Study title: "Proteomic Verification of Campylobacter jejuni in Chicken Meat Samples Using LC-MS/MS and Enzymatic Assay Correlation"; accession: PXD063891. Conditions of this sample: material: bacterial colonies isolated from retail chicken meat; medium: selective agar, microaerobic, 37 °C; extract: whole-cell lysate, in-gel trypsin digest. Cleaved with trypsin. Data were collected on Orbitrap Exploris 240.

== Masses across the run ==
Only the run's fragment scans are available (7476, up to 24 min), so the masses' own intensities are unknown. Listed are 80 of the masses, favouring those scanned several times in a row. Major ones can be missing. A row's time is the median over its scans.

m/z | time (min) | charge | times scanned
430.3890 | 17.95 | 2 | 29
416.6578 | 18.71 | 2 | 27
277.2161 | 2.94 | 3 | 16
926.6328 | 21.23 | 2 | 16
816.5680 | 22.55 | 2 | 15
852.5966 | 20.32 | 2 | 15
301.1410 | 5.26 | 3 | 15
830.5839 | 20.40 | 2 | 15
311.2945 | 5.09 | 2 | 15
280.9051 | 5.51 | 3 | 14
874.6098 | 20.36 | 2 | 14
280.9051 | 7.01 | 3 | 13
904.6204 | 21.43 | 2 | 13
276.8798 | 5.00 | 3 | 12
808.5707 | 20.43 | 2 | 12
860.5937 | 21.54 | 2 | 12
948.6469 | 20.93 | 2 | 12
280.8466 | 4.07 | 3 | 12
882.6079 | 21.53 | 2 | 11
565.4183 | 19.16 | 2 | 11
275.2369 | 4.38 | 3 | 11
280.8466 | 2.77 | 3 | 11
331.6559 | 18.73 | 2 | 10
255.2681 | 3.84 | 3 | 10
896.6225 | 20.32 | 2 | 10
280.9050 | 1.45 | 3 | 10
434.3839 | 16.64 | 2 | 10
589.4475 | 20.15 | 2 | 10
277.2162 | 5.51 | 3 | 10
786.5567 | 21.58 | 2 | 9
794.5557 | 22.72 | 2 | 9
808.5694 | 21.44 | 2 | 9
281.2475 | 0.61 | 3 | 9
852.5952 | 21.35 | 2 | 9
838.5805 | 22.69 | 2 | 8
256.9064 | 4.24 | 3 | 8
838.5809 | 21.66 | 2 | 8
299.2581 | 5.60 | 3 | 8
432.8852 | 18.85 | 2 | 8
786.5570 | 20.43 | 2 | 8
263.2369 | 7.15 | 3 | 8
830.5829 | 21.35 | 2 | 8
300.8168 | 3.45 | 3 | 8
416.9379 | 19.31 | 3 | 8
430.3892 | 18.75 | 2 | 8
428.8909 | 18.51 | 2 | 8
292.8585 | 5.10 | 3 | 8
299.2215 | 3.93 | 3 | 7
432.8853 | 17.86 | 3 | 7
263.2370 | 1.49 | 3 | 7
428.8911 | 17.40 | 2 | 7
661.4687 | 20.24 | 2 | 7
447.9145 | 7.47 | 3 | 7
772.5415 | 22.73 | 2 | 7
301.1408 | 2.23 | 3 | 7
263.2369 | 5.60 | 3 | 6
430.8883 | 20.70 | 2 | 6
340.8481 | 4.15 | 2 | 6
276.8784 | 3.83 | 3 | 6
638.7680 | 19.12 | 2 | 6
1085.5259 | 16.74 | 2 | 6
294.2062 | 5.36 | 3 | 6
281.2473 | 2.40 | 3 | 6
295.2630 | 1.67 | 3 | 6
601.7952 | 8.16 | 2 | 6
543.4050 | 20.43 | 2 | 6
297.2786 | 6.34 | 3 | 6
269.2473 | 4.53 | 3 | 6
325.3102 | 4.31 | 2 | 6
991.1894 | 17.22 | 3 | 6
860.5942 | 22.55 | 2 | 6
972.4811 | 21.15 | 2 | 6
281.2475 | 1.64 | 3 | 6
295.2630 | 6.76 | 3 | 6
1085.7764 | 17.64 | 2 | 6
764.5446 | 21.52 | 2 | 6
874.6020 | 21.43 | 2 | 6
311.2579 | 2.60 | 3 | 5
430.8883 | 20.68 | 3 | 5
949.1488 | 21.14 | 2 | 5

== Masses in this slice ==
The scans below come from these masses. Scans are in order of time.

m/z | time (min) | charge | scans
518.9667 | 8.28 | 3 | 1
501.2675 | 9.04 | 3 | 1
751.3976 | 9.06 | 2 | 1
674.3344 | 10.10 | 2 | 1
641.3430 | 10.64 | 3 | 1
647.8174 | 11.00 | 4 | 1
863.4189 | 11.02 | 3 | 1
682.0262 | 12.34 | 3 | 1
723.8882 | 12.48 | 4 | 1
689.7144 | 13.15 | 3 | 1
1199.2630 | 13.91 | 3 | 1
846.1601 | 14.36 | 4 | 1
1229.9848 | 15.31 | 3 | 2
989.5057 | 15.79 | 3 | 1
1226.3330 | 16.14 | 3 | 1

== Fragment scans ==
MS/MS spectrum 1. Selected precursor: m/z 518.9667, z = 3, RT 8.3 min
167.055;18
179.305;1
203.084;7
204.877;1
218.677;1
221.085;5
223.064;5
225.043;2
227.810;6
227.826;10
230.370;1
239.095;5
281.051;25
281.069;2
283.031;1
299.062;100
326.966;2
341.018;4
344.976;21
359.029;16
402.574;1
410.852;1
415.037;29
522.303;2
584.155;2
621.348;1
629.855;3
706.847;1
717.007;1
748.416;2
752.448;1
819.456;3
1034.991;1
Fragment matches: y7 748.42 | y8 +A 819.46 | y12^2 629.86 | b5 522.30 | y12-NH3^2 621.35
Suggested sequence: KPAPQTLASKLDSAK
Assignment confidence: 90%

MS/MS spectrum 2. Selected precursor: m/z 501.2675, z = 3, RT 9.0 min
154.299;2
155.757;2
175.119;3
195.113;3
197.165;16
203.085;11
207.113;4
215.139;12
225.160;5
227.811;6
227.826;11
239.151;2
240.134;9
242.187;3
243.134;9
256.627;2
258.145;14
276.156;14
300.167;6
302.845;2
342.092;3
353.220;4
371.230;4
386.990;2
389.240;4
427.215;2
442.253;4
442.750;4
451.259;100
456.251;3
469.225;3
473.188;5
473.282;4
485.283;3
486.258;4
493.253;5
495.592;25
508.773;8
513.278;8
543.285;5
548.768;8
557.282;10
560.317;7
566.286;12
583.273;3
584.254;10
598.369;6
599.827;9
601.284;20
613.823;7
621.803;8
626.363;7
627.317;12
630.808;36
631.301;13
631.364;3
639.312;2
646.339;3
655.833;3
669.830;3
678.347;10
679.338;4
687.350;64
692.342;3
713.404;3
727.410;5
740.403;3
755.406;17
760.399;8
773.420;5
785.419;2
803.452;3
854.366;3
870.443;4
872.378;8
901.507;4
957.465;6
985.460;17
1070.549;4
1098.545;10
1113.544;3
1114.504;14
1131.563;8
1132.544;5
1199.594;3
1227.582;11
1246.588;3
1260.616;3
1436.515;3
Fragment matches: y2 +EK 276.16 | y3 +L 389.24 | y5 +EQ 646.34 | y7 +VR 901.51 | y7^2 451.26 | y8^2 +D 508.77 | y9 +D 1131.56 | y9^2 566.29 | y10 +E 1260.62 | y10^2 630.81 | y11^2 +L 687.35 | b2 +KL 242.19 | b3 +E 371.23 | b4 +D 486.26 | b5 +D 601.28 | b8^2 +VRE 493.25 | b9 +Q 1113.54 | b9^2 557.28 | b10^2 +L 613.82 | b11^2 +E 678.35 | y2-H2O 258.15 | y6-NH3 785.42 | y7-H2O^2 442.25 | y7-NH3^2 442.75 | y10-H2O^2 621.80 | b2-NH3 225.16 | b3-H2O 353.22 | b4-NH3 469.23 | b5-H2O 583.27 | b5-NH3 584.25 | b9-NH3^2 548.77 | b11-NH3^2 669.83 | precursor-NH3^3 495.59 | internal LE-CO 215.14 | internal LE 243.13 | internal LEDD 473.19 | internal VREQ 513.28
Suggested sequence: KLEDDVREQLEK
Assignment confidence: 99%

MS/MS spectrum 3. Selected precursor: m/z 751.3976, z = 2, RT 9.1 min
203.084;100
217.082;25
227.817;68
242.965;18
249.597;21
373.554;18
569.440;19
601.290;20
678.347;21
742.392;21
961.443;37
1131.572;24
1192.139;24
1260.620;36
The same neutral mass as scan 2, at another charge and at about the same time. The peaks in common include that scan's b5, b11^2, y9 and y10.
Fragment matches: y9 1131.57 | y10 +E 1260.62 | b5 601.29 | b11^2 678.35 | precursor-H2O^2 742.39
Suggested sequence: KLEDDVREQLEK
Assignment confidence: 90%

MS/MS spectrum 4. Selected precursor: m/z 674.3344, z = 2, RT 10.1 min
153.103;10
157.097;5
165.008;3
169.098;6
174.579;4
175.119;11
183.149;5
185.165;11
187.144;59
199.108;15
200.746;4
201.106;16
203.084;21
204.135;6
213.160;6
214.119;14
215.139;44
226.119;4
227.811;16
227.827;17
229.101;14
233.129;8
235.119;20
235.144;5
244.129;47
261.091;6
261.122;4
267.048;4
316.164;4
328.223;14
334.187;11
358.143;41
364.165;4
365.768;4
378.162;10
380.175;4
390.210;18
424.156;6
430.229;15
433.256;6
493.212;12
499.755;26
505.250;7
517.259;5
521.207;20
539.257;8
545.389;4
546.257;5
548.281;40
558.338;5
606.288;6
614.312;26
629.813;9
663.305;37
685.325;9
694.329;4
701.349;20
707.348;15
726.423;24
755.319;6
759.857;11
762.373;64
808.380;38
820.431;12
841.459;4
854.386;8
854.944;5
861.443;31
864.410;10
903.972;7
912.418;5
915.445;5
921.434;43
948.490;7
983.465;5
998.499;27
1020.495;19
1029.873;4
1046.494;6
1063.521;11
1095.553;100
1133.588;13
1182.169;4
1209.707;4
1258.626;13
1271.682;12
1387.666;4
Fragment matches: y1 +R 175.12 | y4 +WGS 505.25 | y6 +TT 707.35 | y7 +L 820.43 | y8 +Q 948.49 | y9 +D 1063.52 | b3 +AAA 214.12 | y9-NH3 1046.49 | y12-H2O 1258.63 | y12-H2O^2 629.81
Suggested sequence: AAAADQLTTWGSR
Assignment confidence: 90%

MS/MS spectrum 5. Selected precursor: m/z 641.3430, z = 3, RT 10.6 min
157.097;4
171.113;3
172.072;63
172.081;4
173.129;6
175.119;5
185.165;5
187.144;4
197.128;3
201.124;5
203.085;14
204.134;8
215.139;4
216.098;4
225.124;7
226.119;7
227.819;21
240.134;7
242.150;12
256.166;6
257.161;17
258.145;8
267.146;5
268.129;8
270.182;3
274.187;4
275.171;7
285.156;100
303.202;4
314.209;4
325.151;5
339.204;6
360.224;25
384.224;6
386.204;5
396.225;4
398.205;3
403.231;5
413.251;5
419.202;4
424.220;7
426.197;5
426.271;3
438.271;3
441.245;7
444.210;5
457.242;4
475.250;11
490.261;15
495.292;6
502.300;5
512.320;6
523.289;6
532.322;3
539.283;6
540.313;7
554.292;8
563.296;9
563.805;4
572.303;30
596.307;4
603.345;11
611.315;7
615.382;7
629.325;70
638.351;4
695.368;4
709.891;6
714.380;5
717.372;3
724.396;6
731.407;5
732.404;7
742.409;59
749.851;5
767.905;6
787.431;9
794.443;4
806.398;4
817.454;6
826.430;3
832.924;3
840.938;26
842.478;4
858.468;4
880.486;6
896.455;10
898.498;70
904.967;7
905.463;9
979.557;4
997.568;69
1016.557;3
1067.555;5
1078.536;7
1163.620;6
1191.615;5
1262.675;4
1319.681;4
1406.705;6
Fragment matches: y2 +QK 275.17 | y3 +Q 403.23 | y4 +S 490.26 | y5 +I 603.35 | y6 +Q 731.41 | y11 1262.68 | y12^2 +R 709.89 | y14^2 +FD 840.94 | y15^2 +Q 904.97 | b2 +IQ 242.15 | b10 1191.62 | b10^2 596.31 | b11 +Q 1319.68 | y2-H2O 257.16 | y2-NH3 258.15 | y3-NH3 386.20 | y6-NH3 714.38 | y15-NH3^2 896.46 | b2-NH3 225.12 | a10 1163.62 | y15^2+i 905.46
Suggested sequence: IQFDRPISSFQISQQK
Assignment confidence: 90%

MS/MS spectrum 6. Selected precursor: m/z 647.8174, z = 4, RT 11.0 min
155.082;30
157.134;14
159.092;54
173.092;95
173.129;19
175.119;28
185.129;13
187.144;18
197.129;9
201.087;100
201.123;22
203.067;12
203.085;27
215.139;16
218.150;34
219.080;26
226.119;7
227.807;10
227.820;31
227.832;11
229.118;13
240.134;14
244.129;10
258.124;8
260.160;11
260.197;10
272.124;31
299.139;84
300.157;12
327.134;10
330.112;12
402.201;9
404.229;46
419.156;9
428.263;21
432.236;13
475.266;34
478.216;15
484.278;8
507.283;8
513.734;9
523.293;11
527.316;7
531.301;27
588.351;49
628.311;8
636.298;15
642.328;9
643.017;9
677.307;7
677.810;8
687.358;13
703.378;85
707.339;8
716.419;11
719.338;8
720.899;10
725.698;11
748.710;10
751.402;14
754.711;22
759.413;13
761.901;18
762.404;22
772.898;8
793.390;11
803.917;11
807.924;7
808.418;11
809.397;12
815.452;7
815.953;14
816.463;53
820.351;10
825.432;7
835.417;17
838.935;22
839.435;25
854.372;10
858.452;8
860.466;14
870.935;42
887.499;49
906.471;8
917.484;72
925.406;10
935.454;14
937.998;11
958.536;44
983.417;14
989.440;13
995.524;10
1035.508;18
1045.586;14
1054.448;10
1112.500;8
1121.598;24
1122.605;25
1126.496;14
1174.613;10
Fragment matches: y1 +R 175.12 | y3 +AW 432.24 | y4 +V 531.30 | y6 +ID 759.41 | y7 +T 860.47 | y8 +G 917.48 | y9 +K 1045.59 | y9^2 523.29 | y10 +E 1174.61 | y13^2 +LDV 751.40 | y14^2 +K 815.45 | y16^2 +NM 938.00 | y18^3 +AN 687.36 | y19^3 +D 725.70 | y20^3 +S 754.71 | b2 +YY 327.13 | y5-H2O 628.31 | a2 299.14 | W immonium 159.09 | y14^2+i 815.95
Suggested sequence: YYSDANNMKLDVEKGTIDVAWR
Assignment confidence: 99%

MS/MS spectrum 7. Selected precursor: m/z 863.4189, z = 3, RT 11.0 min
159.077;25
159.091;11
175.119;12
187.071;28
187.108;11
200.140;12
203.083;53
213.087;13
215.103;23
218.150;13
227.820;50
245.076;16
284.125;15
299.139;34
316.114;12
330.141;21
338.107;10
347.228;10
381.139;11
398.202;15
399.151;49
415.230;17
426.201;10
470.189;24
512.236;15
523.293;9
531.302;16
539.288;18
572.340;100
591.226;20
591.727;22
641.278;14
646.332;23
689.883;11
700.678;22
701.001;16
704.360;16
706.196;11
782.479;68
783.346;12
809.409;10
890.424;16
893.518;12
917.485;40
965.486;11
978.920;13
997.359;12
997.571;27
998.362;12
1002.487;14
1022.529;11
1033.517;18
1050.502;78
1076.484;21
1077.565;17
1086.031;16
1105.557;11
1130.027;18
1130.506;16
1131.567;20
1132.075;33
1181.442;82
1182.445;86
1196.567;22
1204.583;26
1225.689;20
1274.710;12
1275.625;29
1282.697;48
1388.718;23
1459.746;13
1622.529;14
The same neutral mass as scan 6, at another charge and at about the same time. Recurring here: that scan's y1, y4, y8 and y9^2.
Fragment matches: y1 +R 175.12 | y4 +VAW 531.30 | y5 +D 646.33 | y8 +GTI 917.49 | y9^2 +K 523.29 | y12 +DVE 1388.72 | y20^2 1131.57 | y21-NH3^2 1204.58 | a2 299.14 | W immonium 159.09 | y20^2+i 1132.08
Suggested sequence: YYSDANNMKLDVEKGTIDVAWR
Assignment confidence: 90%

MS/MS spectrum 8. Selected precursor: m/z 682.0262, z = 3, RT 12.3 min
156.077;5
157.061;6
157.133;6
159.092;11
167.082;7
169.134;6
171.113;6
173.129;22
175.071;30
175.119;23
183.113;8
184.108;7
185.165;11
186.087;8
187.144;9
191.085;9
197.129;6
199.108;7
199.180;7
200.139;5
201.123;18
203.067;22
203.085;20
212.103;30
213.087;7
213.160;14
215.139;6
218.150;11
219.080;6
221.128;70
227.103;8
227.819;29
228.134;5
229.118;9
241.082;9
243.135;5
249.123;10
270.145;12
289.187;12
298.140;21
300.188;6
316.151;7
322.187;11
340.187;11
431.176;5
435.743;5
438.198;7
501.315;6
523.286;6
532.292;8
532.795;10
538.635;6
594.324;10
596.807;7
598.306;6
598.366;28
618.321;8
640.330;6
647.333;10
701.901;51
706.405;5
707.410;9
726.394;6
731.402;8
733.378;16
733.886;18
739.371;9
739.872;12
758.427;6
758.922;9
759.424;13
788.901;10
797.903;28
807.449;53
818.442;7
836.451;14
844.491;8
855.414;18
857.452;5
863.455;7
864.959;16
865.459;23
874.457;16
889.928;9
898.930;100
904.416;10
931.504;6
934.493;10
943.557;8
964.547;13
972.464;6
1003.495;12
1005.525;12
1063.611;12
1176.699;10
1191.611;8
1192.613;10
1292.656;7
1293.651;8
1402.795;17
Fragment matches: y2 +AK 218.15 | y3 +A 289.19 | y5 +AY 523.29 | y6 +A 594.32 | y7 +L 707.41 | y8 +E 836.45 | y9 +K 964.55 | y10 +V 1063.61 | y11 +L 1176.70 | y13 +PE 1402.80 | y13^2 701.90 | y14^2 +N 758.92 | y15^2 +P 807.45 | y16^2 +D 864.96 | b2 +DS 203.07 | b3 +I 316.15 | b4 +D 431.18 | y2-H2O 200.14 | y2-NH3 201.12 | y8-H2O 818.44 | b3-H2O 298.14 | a2 175.07 | internal PEL 340.19 | internal PNPE 438.20 | y14^2+i 759.42 | y16^2+i 865.46
Suggested sequence: DSIDPNPELVKELAAYAAK
Assignment confidence: 99%

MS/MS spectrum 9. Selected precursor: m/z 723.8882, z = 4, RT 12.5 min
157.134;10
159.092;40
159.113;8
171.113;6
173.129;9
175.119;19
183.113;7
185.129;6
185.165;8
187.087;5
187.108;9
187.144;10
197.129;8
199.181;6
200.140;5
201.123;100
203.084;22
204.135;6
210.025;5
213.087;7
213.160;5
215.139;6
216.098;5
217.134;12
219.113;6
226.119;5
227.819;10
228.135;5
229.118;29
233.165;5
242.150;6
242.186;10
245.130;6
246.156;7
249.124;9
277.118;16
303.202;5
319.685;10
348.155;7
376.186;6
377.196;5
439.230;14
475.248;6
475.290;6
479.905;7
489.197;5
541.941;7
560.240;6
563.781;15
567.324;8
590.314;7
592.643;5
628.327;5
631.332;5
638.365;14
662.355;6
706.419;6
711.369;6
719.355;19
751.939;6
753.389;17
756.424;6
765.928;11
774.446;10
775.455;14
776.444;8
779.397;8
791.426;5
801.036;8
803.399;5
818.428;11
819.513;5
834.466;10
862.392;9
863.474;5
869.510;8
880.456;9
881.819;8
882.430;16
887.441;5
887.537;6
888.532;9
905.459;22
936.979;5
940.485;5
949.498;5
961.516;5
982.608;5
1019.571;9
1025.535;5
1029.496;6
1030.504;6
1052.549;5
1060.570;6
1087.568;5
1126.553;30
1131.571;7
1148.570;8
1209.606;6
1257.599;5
Fragment matches: y2 +GK 204.14 | y3 +V 303.20 | y5 +AT 475.29 | y6 +D 590.31 | y7 +E 719.36 | y8 +V 818.43 | y9 +S 905.46 | y11 +GW 1148.57 | b2 +LK 242.19 | b7 756.42 | b8 +I 869.51 | b9 +L 982.61 | b14^2 765.93 | y2-NH3 187.11 | y9-H2O 887.44 | W immonium 159.09
Suggested sequence: LKSNIAEILKAEGYITGWSVEDATVGK
Assignment confidence: 99%

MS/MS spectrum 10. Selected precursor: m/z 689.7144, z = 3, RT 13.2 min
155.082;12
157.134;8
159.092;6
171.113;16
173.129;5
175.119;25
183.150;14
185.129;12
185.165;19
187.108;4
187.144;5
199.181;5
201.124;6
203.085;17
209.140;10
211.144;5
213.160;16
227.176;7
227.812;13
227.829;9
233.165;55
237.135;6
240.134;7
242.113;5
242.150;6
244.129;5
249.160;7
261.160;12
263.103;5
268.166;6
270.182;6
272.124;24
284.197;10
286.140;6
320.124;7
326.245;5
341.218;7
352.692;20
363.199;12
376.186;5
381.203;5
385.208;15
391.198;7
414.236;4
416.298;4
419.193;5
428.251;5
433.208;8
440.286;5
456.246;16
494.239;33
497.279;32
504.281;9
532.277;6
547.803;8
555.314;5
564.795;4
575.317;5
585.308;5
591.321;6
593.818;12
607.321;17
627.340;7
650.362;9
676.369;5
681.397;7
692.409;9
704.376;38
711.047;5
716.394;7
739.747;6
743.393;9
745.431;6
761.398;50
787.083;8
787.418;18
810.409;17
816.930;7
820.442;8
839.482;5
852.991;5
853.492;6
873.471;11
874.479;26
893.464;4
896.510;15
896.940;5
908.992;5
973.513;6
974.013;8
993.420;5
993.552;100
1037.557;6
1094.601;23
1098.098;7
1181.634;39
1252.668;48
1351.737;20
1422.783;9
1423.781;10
Fragment matches: y1 +R 175.12 | y3 +LK 416.30 | y5 +FE 692.41 | y6 +F 839.48 | y8 +PG 993.55 | y8^2 497.28 | y9 +T 1094.60 | y9^2 547.80 | y10 +S 1181.63 | y10^2 591.32 | y11 +A 1252.67 | y12 +V 1351.74 | y12^2 676.37 | y13 +A 1422.78 | b2 +LF 261.16 | b3 +D 376.19 | b4 +G 433.21 | b5 +V 532.28 | b7 +LA 716.39 | a2 233.17 | a5 504.28 | internal AVA 242.15 | internal GVL 270.18 | internal DGV 272.12 | internal VLA 284.20 | internal STP 286.14 | internal FDG 320.12 | internal GVLA 341.22 | internal DGVL 385.21 | internal FDGV 419.19 | y13+i 1423.78
Suggested sequence: LFDGVLAVASTPGFFELKR
Assignment confidence: 99%

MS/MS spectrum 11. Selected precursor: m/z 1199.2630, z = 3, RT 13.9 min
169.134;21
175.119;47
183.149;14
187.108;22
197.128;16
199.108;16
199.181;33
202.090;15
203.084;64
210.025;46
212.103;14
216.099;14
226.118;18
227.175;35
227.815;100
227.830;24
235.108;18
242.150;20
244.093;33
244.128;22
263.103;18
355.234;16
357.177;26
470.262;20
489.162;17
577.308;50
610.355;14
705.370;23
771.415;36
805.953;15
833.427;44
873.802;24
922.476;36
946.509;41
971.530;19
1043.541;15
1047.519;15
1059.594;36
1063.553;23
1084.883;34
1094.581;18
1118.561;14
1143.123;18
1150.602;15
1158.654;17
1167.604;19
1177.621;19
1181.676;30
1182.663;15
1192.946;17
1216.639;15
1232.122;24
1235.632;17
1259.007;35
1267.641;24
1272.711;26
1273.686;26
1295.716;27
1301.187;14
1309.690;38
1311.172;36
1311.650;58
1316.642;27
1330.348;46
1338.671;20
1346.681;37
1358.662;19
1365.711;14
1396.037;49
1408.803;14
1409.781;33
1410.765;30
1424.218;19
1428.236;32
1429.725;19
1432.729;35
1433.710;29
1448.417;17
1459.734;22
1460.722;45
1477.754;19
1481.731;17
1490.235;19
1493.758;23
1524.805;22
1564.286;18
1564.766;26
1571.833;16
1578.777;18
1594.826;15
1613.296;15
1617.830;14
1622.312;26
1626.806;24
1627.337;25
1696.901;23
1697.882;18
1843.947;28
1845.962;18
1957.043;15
Fragment matches: y1 +R 175.12 | y5 577.31 | y6 +Q 705.37 | y8 +GA 833.43 | y9 +L 946.51 | y10 +I 1059.59 | y11 +V 1158.65 | y12 +N 1272.71 | y13 +H 1409.78 | y14 +D 1524.81 | y16 +TA 1696.90 | y17 +F 1843.95 | y17^2 922.48 | y18 +I 1957.04 | y19^2 +E 1043.54 | y21^2 +FT 1167.60 | y22^2 +E 1232.12 | y23^2 +A 1267.64 | y24^2 +S 1311.17 | y25^2 +A 1346.68 | y27^2 +AT 1432.73 | y28^2 +D 1490.24 | b2 +LL 227.18 | b3 +Q 355.23 | b4 +D 470.26 | y15-NH3 1578.78 | y27-NH3^2 1424.22 | y28-NH3^2 1481.73 | b24-H2O^2 1316.64 | a2 199.18 | internal ATA-H2O 226.12 | internal LGA 242.15 | internal ATA 244.13 | internal LQD 357.18
Suggested sequence: LLQDFDATASAEFTEIFTADHNVILGAQPAAYR
Assignment confidence: 99%

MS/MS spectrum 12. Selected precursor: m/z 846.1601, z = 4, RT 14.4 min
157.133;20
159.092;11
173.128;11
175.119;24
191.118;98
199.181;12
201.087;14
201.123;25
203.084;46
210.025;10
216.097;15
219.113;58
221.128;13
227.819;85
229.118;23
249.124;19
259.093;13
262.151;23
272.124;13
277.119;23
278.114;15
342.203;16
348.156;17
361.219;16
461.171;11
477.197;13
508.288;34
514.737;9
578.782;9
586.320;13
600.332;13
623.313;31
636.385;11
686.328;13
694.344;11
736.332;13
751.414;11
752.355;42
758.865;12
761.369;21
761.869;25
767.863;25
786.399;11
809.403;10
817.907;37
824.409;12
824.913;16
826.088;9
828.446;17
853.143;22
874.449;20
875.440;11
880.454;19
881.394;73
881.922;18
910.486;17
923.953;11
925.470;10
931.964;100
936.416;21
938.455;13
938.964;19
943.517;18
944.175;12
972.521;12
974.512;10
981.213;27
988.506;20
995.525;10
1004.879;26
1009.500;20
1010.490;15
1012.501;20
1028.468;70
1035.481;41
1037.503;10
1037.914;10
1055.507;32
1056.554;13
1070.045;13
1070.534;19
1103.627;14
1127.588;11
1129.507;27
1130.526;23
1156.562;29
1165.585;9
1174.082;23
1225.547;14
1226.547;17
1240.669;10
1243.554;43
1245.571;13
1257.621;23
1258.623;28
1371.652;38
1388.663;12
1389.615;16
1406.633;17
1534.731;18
Fragment matches: y1 +R 175.12 | y2 +S 262.15 | y3 +V 361.22 | y4 +F 508.29 | y5 +D 623.31 | y6 +E 752.36 | y7 +E 881.39 | y8 +F 1028.47 | y8^2 514.74 | y9 +T 1129.51 | y10 +N 1243.55 | y11 +Y 1406.63 | y20^2 1174.08 | b6 736.33 | b8 +AE 936.42 | b9 +V 1035.48 | b14^2 761.37 | b15^2 +L 817.91 | b16^2 +L 874.45 | b17^2 +D 931.96 | b18^2 +L 988.51 | b19^2 +Y 1070.05 | y10-H2O 1225.55 | b24-NH3^2 1371.65 | internal LLD 342.20 | internal AFE 348.16 | internal EEMA 461.17 | internal AFEE 477.20 | b14^2+i 761.87 | y10-H2O+i 1226.55
Suggested sequence: KAFEEMAEVKGATELLDLYNTFEEDFVSR
Assignment confidence: 99%

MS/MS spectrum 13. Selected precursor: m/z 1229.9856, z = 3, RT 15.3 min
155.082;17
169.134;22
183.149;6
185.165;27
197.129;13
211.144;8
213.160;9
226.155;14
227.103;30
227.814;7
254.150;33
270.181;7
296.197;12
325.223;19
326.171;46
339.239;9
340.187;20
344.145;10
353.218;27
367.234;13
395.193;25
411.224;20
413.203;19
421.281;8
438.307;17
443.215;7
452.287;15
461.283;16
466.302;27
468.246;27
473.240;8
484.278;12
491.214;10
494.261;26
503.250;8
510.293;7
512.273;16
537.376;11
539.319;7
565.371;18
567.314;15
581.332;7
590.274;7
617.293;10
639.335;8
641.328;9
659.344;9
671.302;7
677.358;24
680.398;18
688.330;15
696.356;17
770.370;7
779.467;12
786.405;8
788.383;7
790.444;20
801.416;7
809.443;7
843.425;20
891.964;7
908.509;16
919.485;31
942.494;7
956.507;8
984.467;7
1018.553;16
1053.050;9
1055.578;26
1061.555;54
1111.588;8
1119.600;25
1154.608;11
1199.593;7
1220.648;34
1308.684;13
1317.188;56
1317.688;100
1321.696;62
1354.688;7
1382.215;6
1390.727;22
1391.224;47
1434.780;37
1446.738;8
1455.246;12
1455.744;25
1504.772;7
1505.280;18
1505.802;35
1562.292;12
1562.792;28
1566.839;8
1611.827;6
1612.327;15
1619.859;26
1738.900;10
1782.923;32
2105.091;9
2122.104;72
Fragment matches: y4 461.28 | y6 +SE 677.36 | y7 +L 790.44 | y8 +E 919.49 | y9 +V 1018.55 | y10 +T 1119.60 | y11 +T 1220.65 | y12 +T 1321.70 | y13 +L 1434.78 | y15 +NA 1619.86 | y16 +Y 1782.92 | y16^2 891.96 | y19 +PEI 2122.10 | y19^2 1061.56 | y21^2 +SV 1154.61 | y24^2 +PLD 1317.19 | y25^2 +F 1390.73 | y26^2 +E 1455.25 | y27^2 +V 1504.77 | y28^2 +D 1562.29 | y29^2 +V 1611.83 | b2 +VI 213.16 | b3 +G 270.18 | b4 +P 367.23 | b5 +V 466.30 | b6 +V 565.37 | b7 +D 680.40 | b8 +V 779.47 | b9 +E 908.51 | b10 +F 1055.58 | b15 1566.84 | y6-H2O 659.34 | y19-NH3 2105.09 | y19-NH3^2 1053.05 | y24-NH3^2 1308.68 | y25-NH3^2 1382.22 | y26-NH3^2 1446.74 | a2 185.17 | a4 339.24 | a5 438.31 | a6 537.38 | internal GP 155.08 | internal PV-CO 169.13 | internal PL-CO 183.15 | internal PV 197.13 | internal PL 211.14 | internal PE 227.10 | internal GPV 254.15 | internal PVV 296.20 | internal PLD 326.17 | internal PEI 340.19 | internal DVE 344.15 | internal GPVV 353.22 | internal PVVD 411.22 | internal PLDS 413.20 | internal VDVE 443.22 | internal VEFP 473.24 | internal DVEF 491.21 | internal PEIY 503.25 | internal PVVDV 510.29 | internal PLDSV 512.27 | internal PEIYN 617.29 | internal PVVDVE 639.34 | internal PEIYNA 688.33 | y24^2+i 1317.69 | y25^2+i 1391.22 | y26^2+i 1455.74 | y27^2+i 1505.28 | y28^2+i 1562.79 | y29^2+i 1612.33
Suggested sequence: VIGPVVDVEFPLDSVPEIYNALTTTVELSEGTRK
Assignment confidence: 99%

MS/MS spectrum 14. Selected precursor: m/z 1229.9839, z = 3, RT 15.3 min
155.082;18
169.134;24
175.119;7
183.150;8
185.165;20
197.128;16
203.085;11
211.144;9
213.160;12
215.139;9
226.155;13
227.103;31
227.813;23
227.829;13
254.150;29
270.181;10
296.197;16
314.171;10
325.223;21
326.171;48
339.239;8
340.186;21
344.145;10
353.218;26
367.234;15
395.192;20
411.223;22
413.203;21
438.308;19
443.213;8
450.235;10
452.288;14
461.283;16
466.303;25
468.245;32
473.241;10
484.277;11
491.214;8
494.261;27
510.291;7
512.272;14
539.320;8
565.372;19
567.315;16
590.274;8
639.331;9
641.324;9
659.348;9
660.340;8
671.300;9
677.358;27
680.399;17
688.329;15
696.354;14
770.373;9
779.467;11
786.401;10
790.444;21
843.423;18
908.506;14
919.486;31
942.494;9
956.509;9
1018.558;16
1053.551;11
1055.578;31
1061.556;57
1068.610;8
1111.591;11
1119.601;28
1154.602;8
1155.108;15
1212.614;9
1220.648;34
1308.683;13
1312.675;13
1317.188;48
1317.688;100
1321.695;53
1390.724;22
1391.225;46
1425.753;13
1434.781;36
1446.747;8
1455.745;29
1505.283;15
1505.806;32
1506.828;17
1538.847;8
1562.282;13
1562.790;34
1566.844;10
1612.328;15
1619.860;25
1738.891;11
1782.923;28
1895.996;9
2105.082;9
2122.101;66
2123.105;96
Same precursor as scan 13 and at about the same time. Shared peaks include that scan's y15, y16, y19, y19^2, y21^2, y24^2, y25^2 and y28^2.
Fragment matches: y4 461.28 | y6 +SE 677.36 | y7 +L 790.44 | y8 +E 919.49 | y9 +V 1018.56 | y10 +T 1119.60 | y11 +T 1220.65 | y12 +T 1321.70 | y13 +L 1434.78 | y14 +A 1505.81 | y15 +N 1619.86 | y16 +Y 1782.92 | y17 +I 1896.00 | y19 +PE 2122.10 | y19^2 1061.56 | y21^2 +SV 1154.60 | y24^2 +PLD 1317.19 | y25^2 +F 1390.72 | y28^2 +DVE 1562.28 | b2 +VI 213.16 | b3 +G 270.18 | b4 +P 367.23 | b5 +V 466.30 | b6 +V 565.37 | b7 +D 680.40 | b8 +V 779.47 | b9 +E 908.51 | b10 +F 1055.58 | b15 1566.84 | y6-H2O 659.35 | y19-NH3 2105.08 | y24-NH3^2 1308.68 | a2 185.17 | a4 339.24 | a5 438.31 | a15 1538.85 | internal GP 155.08 | internal PV-CO 169.13 | internal PL-CO 183.15 | internal PV 197.13 | internal PL 211.14 | internal LT 215.14 | internal PE 227.10 | internal GPV 254.15 | internal PVV 296.20 | internal VVD 314.17 | internal PLD 326.17 | internal PEI 340.19 | internal DVE 344.15 | internal GPVV 353.22 | internal PVVD 411.22 | internal PLDS 413.20 | internal VDVE 443.21 | internal VEFP 473.24 | internal DVEF 491.21 | internal PVVDV 510.29 | internal PLDSV 512.27 | internal PVVDVE 639.33 | internal PEIYNA 688.33 | y21^2+i 1155.11 | y24^2+i 1317.69 | y25^2+i 1391.23 | y28^2+i 1562.79 | y19+i 2123.11
Suggested sequence: VIGPVVDVEFPLDSVPEIYNALTTTVELSEGTRK
Assignment confidence: 99%

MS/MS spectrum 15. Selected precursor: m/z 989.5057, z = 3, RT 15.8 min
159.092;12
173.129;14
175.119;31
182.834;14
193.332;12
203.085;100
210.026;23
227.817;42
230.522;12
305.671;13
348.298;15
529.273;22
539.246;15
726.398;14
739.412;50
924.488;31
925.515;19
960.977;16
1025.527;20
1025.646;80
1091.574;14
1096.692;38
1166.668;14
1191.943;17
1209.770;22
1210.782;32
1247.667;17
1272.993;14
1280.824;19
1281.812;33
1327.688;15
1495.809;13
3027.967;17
Fragment matches: nothing assigned
Suggested sequence: unidentified

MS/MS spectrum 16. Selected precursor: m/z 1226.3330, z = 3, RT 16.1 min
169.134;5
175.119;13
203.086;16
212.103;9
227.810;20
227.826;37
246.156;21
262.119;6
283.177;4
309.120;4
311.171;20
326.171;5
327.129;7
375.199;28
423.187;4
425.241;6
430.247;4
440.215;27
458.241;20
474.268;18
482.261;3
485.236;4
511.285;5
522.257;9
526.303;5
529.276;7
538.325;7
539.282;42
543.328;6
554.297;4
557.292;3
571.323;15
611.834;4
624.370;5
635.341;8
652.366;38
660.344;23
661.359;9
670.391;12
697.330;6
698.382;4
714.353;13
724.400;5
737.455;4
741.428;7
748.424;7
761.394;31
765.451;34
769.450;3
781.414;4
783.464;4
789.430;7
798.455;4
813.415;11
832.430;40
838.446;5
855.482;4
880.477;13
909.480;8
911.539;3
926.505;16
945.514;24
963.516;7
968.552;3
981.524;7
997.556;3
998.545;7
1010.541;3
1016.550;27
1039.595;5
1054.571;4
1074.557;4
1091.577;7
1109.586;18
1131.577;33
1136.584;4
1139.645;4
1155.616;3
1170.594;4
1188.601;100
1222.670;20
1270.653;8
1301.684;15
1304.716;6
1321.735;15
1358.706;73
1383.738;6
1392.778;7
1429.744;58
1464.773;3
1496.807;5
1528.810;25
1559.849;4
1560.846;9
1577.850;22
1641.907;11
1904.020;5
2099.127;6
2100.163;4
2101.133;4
Fragment matches: y1 +R 175.12 | y2 +A 246.16 | y3 +E 375.20 | y4 +V 474.27 | y5 +W 660.34 | y6 +T 761.39 | y7 +A 832.43 | y8 +L 945.51 | y9 +A 1016.55 | y10 +D 1131.58 | y11 +G 1188.60 | y12 +I 1301.68 | y13 +G 1358.71 | y14 +A 1429.74 | y15 +V 1528.81 | y16 +L 1641.91 | y20 2099.13 | b2 +NP 212.10 | b3 +D 327.13 | b4 +L 440.22 | b5 +V 539.28 | b6 +L 652.37 | b7 +I 765.45 | b8 +D 880.48 | b9 +T 981.52 | b10 +Q 1109.59 | b11 +L 1222.67 | b12 +V 1321.74 | b13 +A 1392.78 | b15 +NA 1577.85 | y9-H2O 998.55 | y10-H2O^2 557.29 | y11-H2O 1170.59 | b3-H2O 309.12 | b4-NH3 423.19 | b5-NH3 522.26 | b6-NH3 635.34 | b7-NH3 748.42 | b9-H2O 963.52 | b10-H2O 1091.58 | b12-NH3 1304.72 | b15-H2O 1559.85 | a5 511.29 | a6 624.37 | a7 737.46 | internal NF 262.12 | internal PVN 311.17 | internal PDL 326.17 | internal PDLV 425.24 | internal PVNF 458.24 | internal PDLVL 538.33 | internal PVNFL 571.32 | internal PVNFLV 670.39 | b15-H2O+i 1560.85
Suggested sequence: NPDLVLIDTQLVANAPVNFLVAGIGDALATWVEAR via the M+1 peak
Assignment confidence: 95%

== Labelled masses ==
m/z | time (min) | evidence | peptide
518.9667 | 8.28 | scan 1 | KPAPQTLASKLDSAK
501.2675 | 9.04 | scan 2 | KLEDDVREQLEK
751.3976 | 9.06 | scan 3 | KLEDDVREQLEK
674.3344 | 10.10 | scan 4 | AAAADQLTTWGSR
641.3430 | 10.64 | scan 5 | IQFDRPISSFQISQQK
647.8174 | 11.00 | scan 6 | YYSDANNMKLDVEKGTIDVAWR
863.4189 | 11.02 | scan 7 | YYSDANNMKLDVEKGTIDVAWR
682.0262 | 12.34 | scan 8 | DSIDPNPELVKELAAYAAK
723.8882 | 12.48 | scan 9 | LKSNIAEILKAEGYITGWSVEDATVGK
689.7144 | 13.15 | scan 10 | LFDGVLAVASTPGFFELKR
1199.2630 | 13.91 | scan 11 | LLQDFDATASAEFTEIFTADHNVILGAQPAAYR
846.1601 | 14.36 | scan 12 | KAFEEMAEVKGATELLDLYNTFEEDFVSR
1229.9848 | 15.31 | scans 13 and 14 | VIGPVVDVEFPLDSVPEIYNALTTTVELSEGTRK
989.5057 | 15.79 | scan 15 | unknown
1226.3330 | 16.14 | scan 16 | NPDLVLIDTQLVANAPVNFLVAGIGDALATWVEAR via the M+1 peak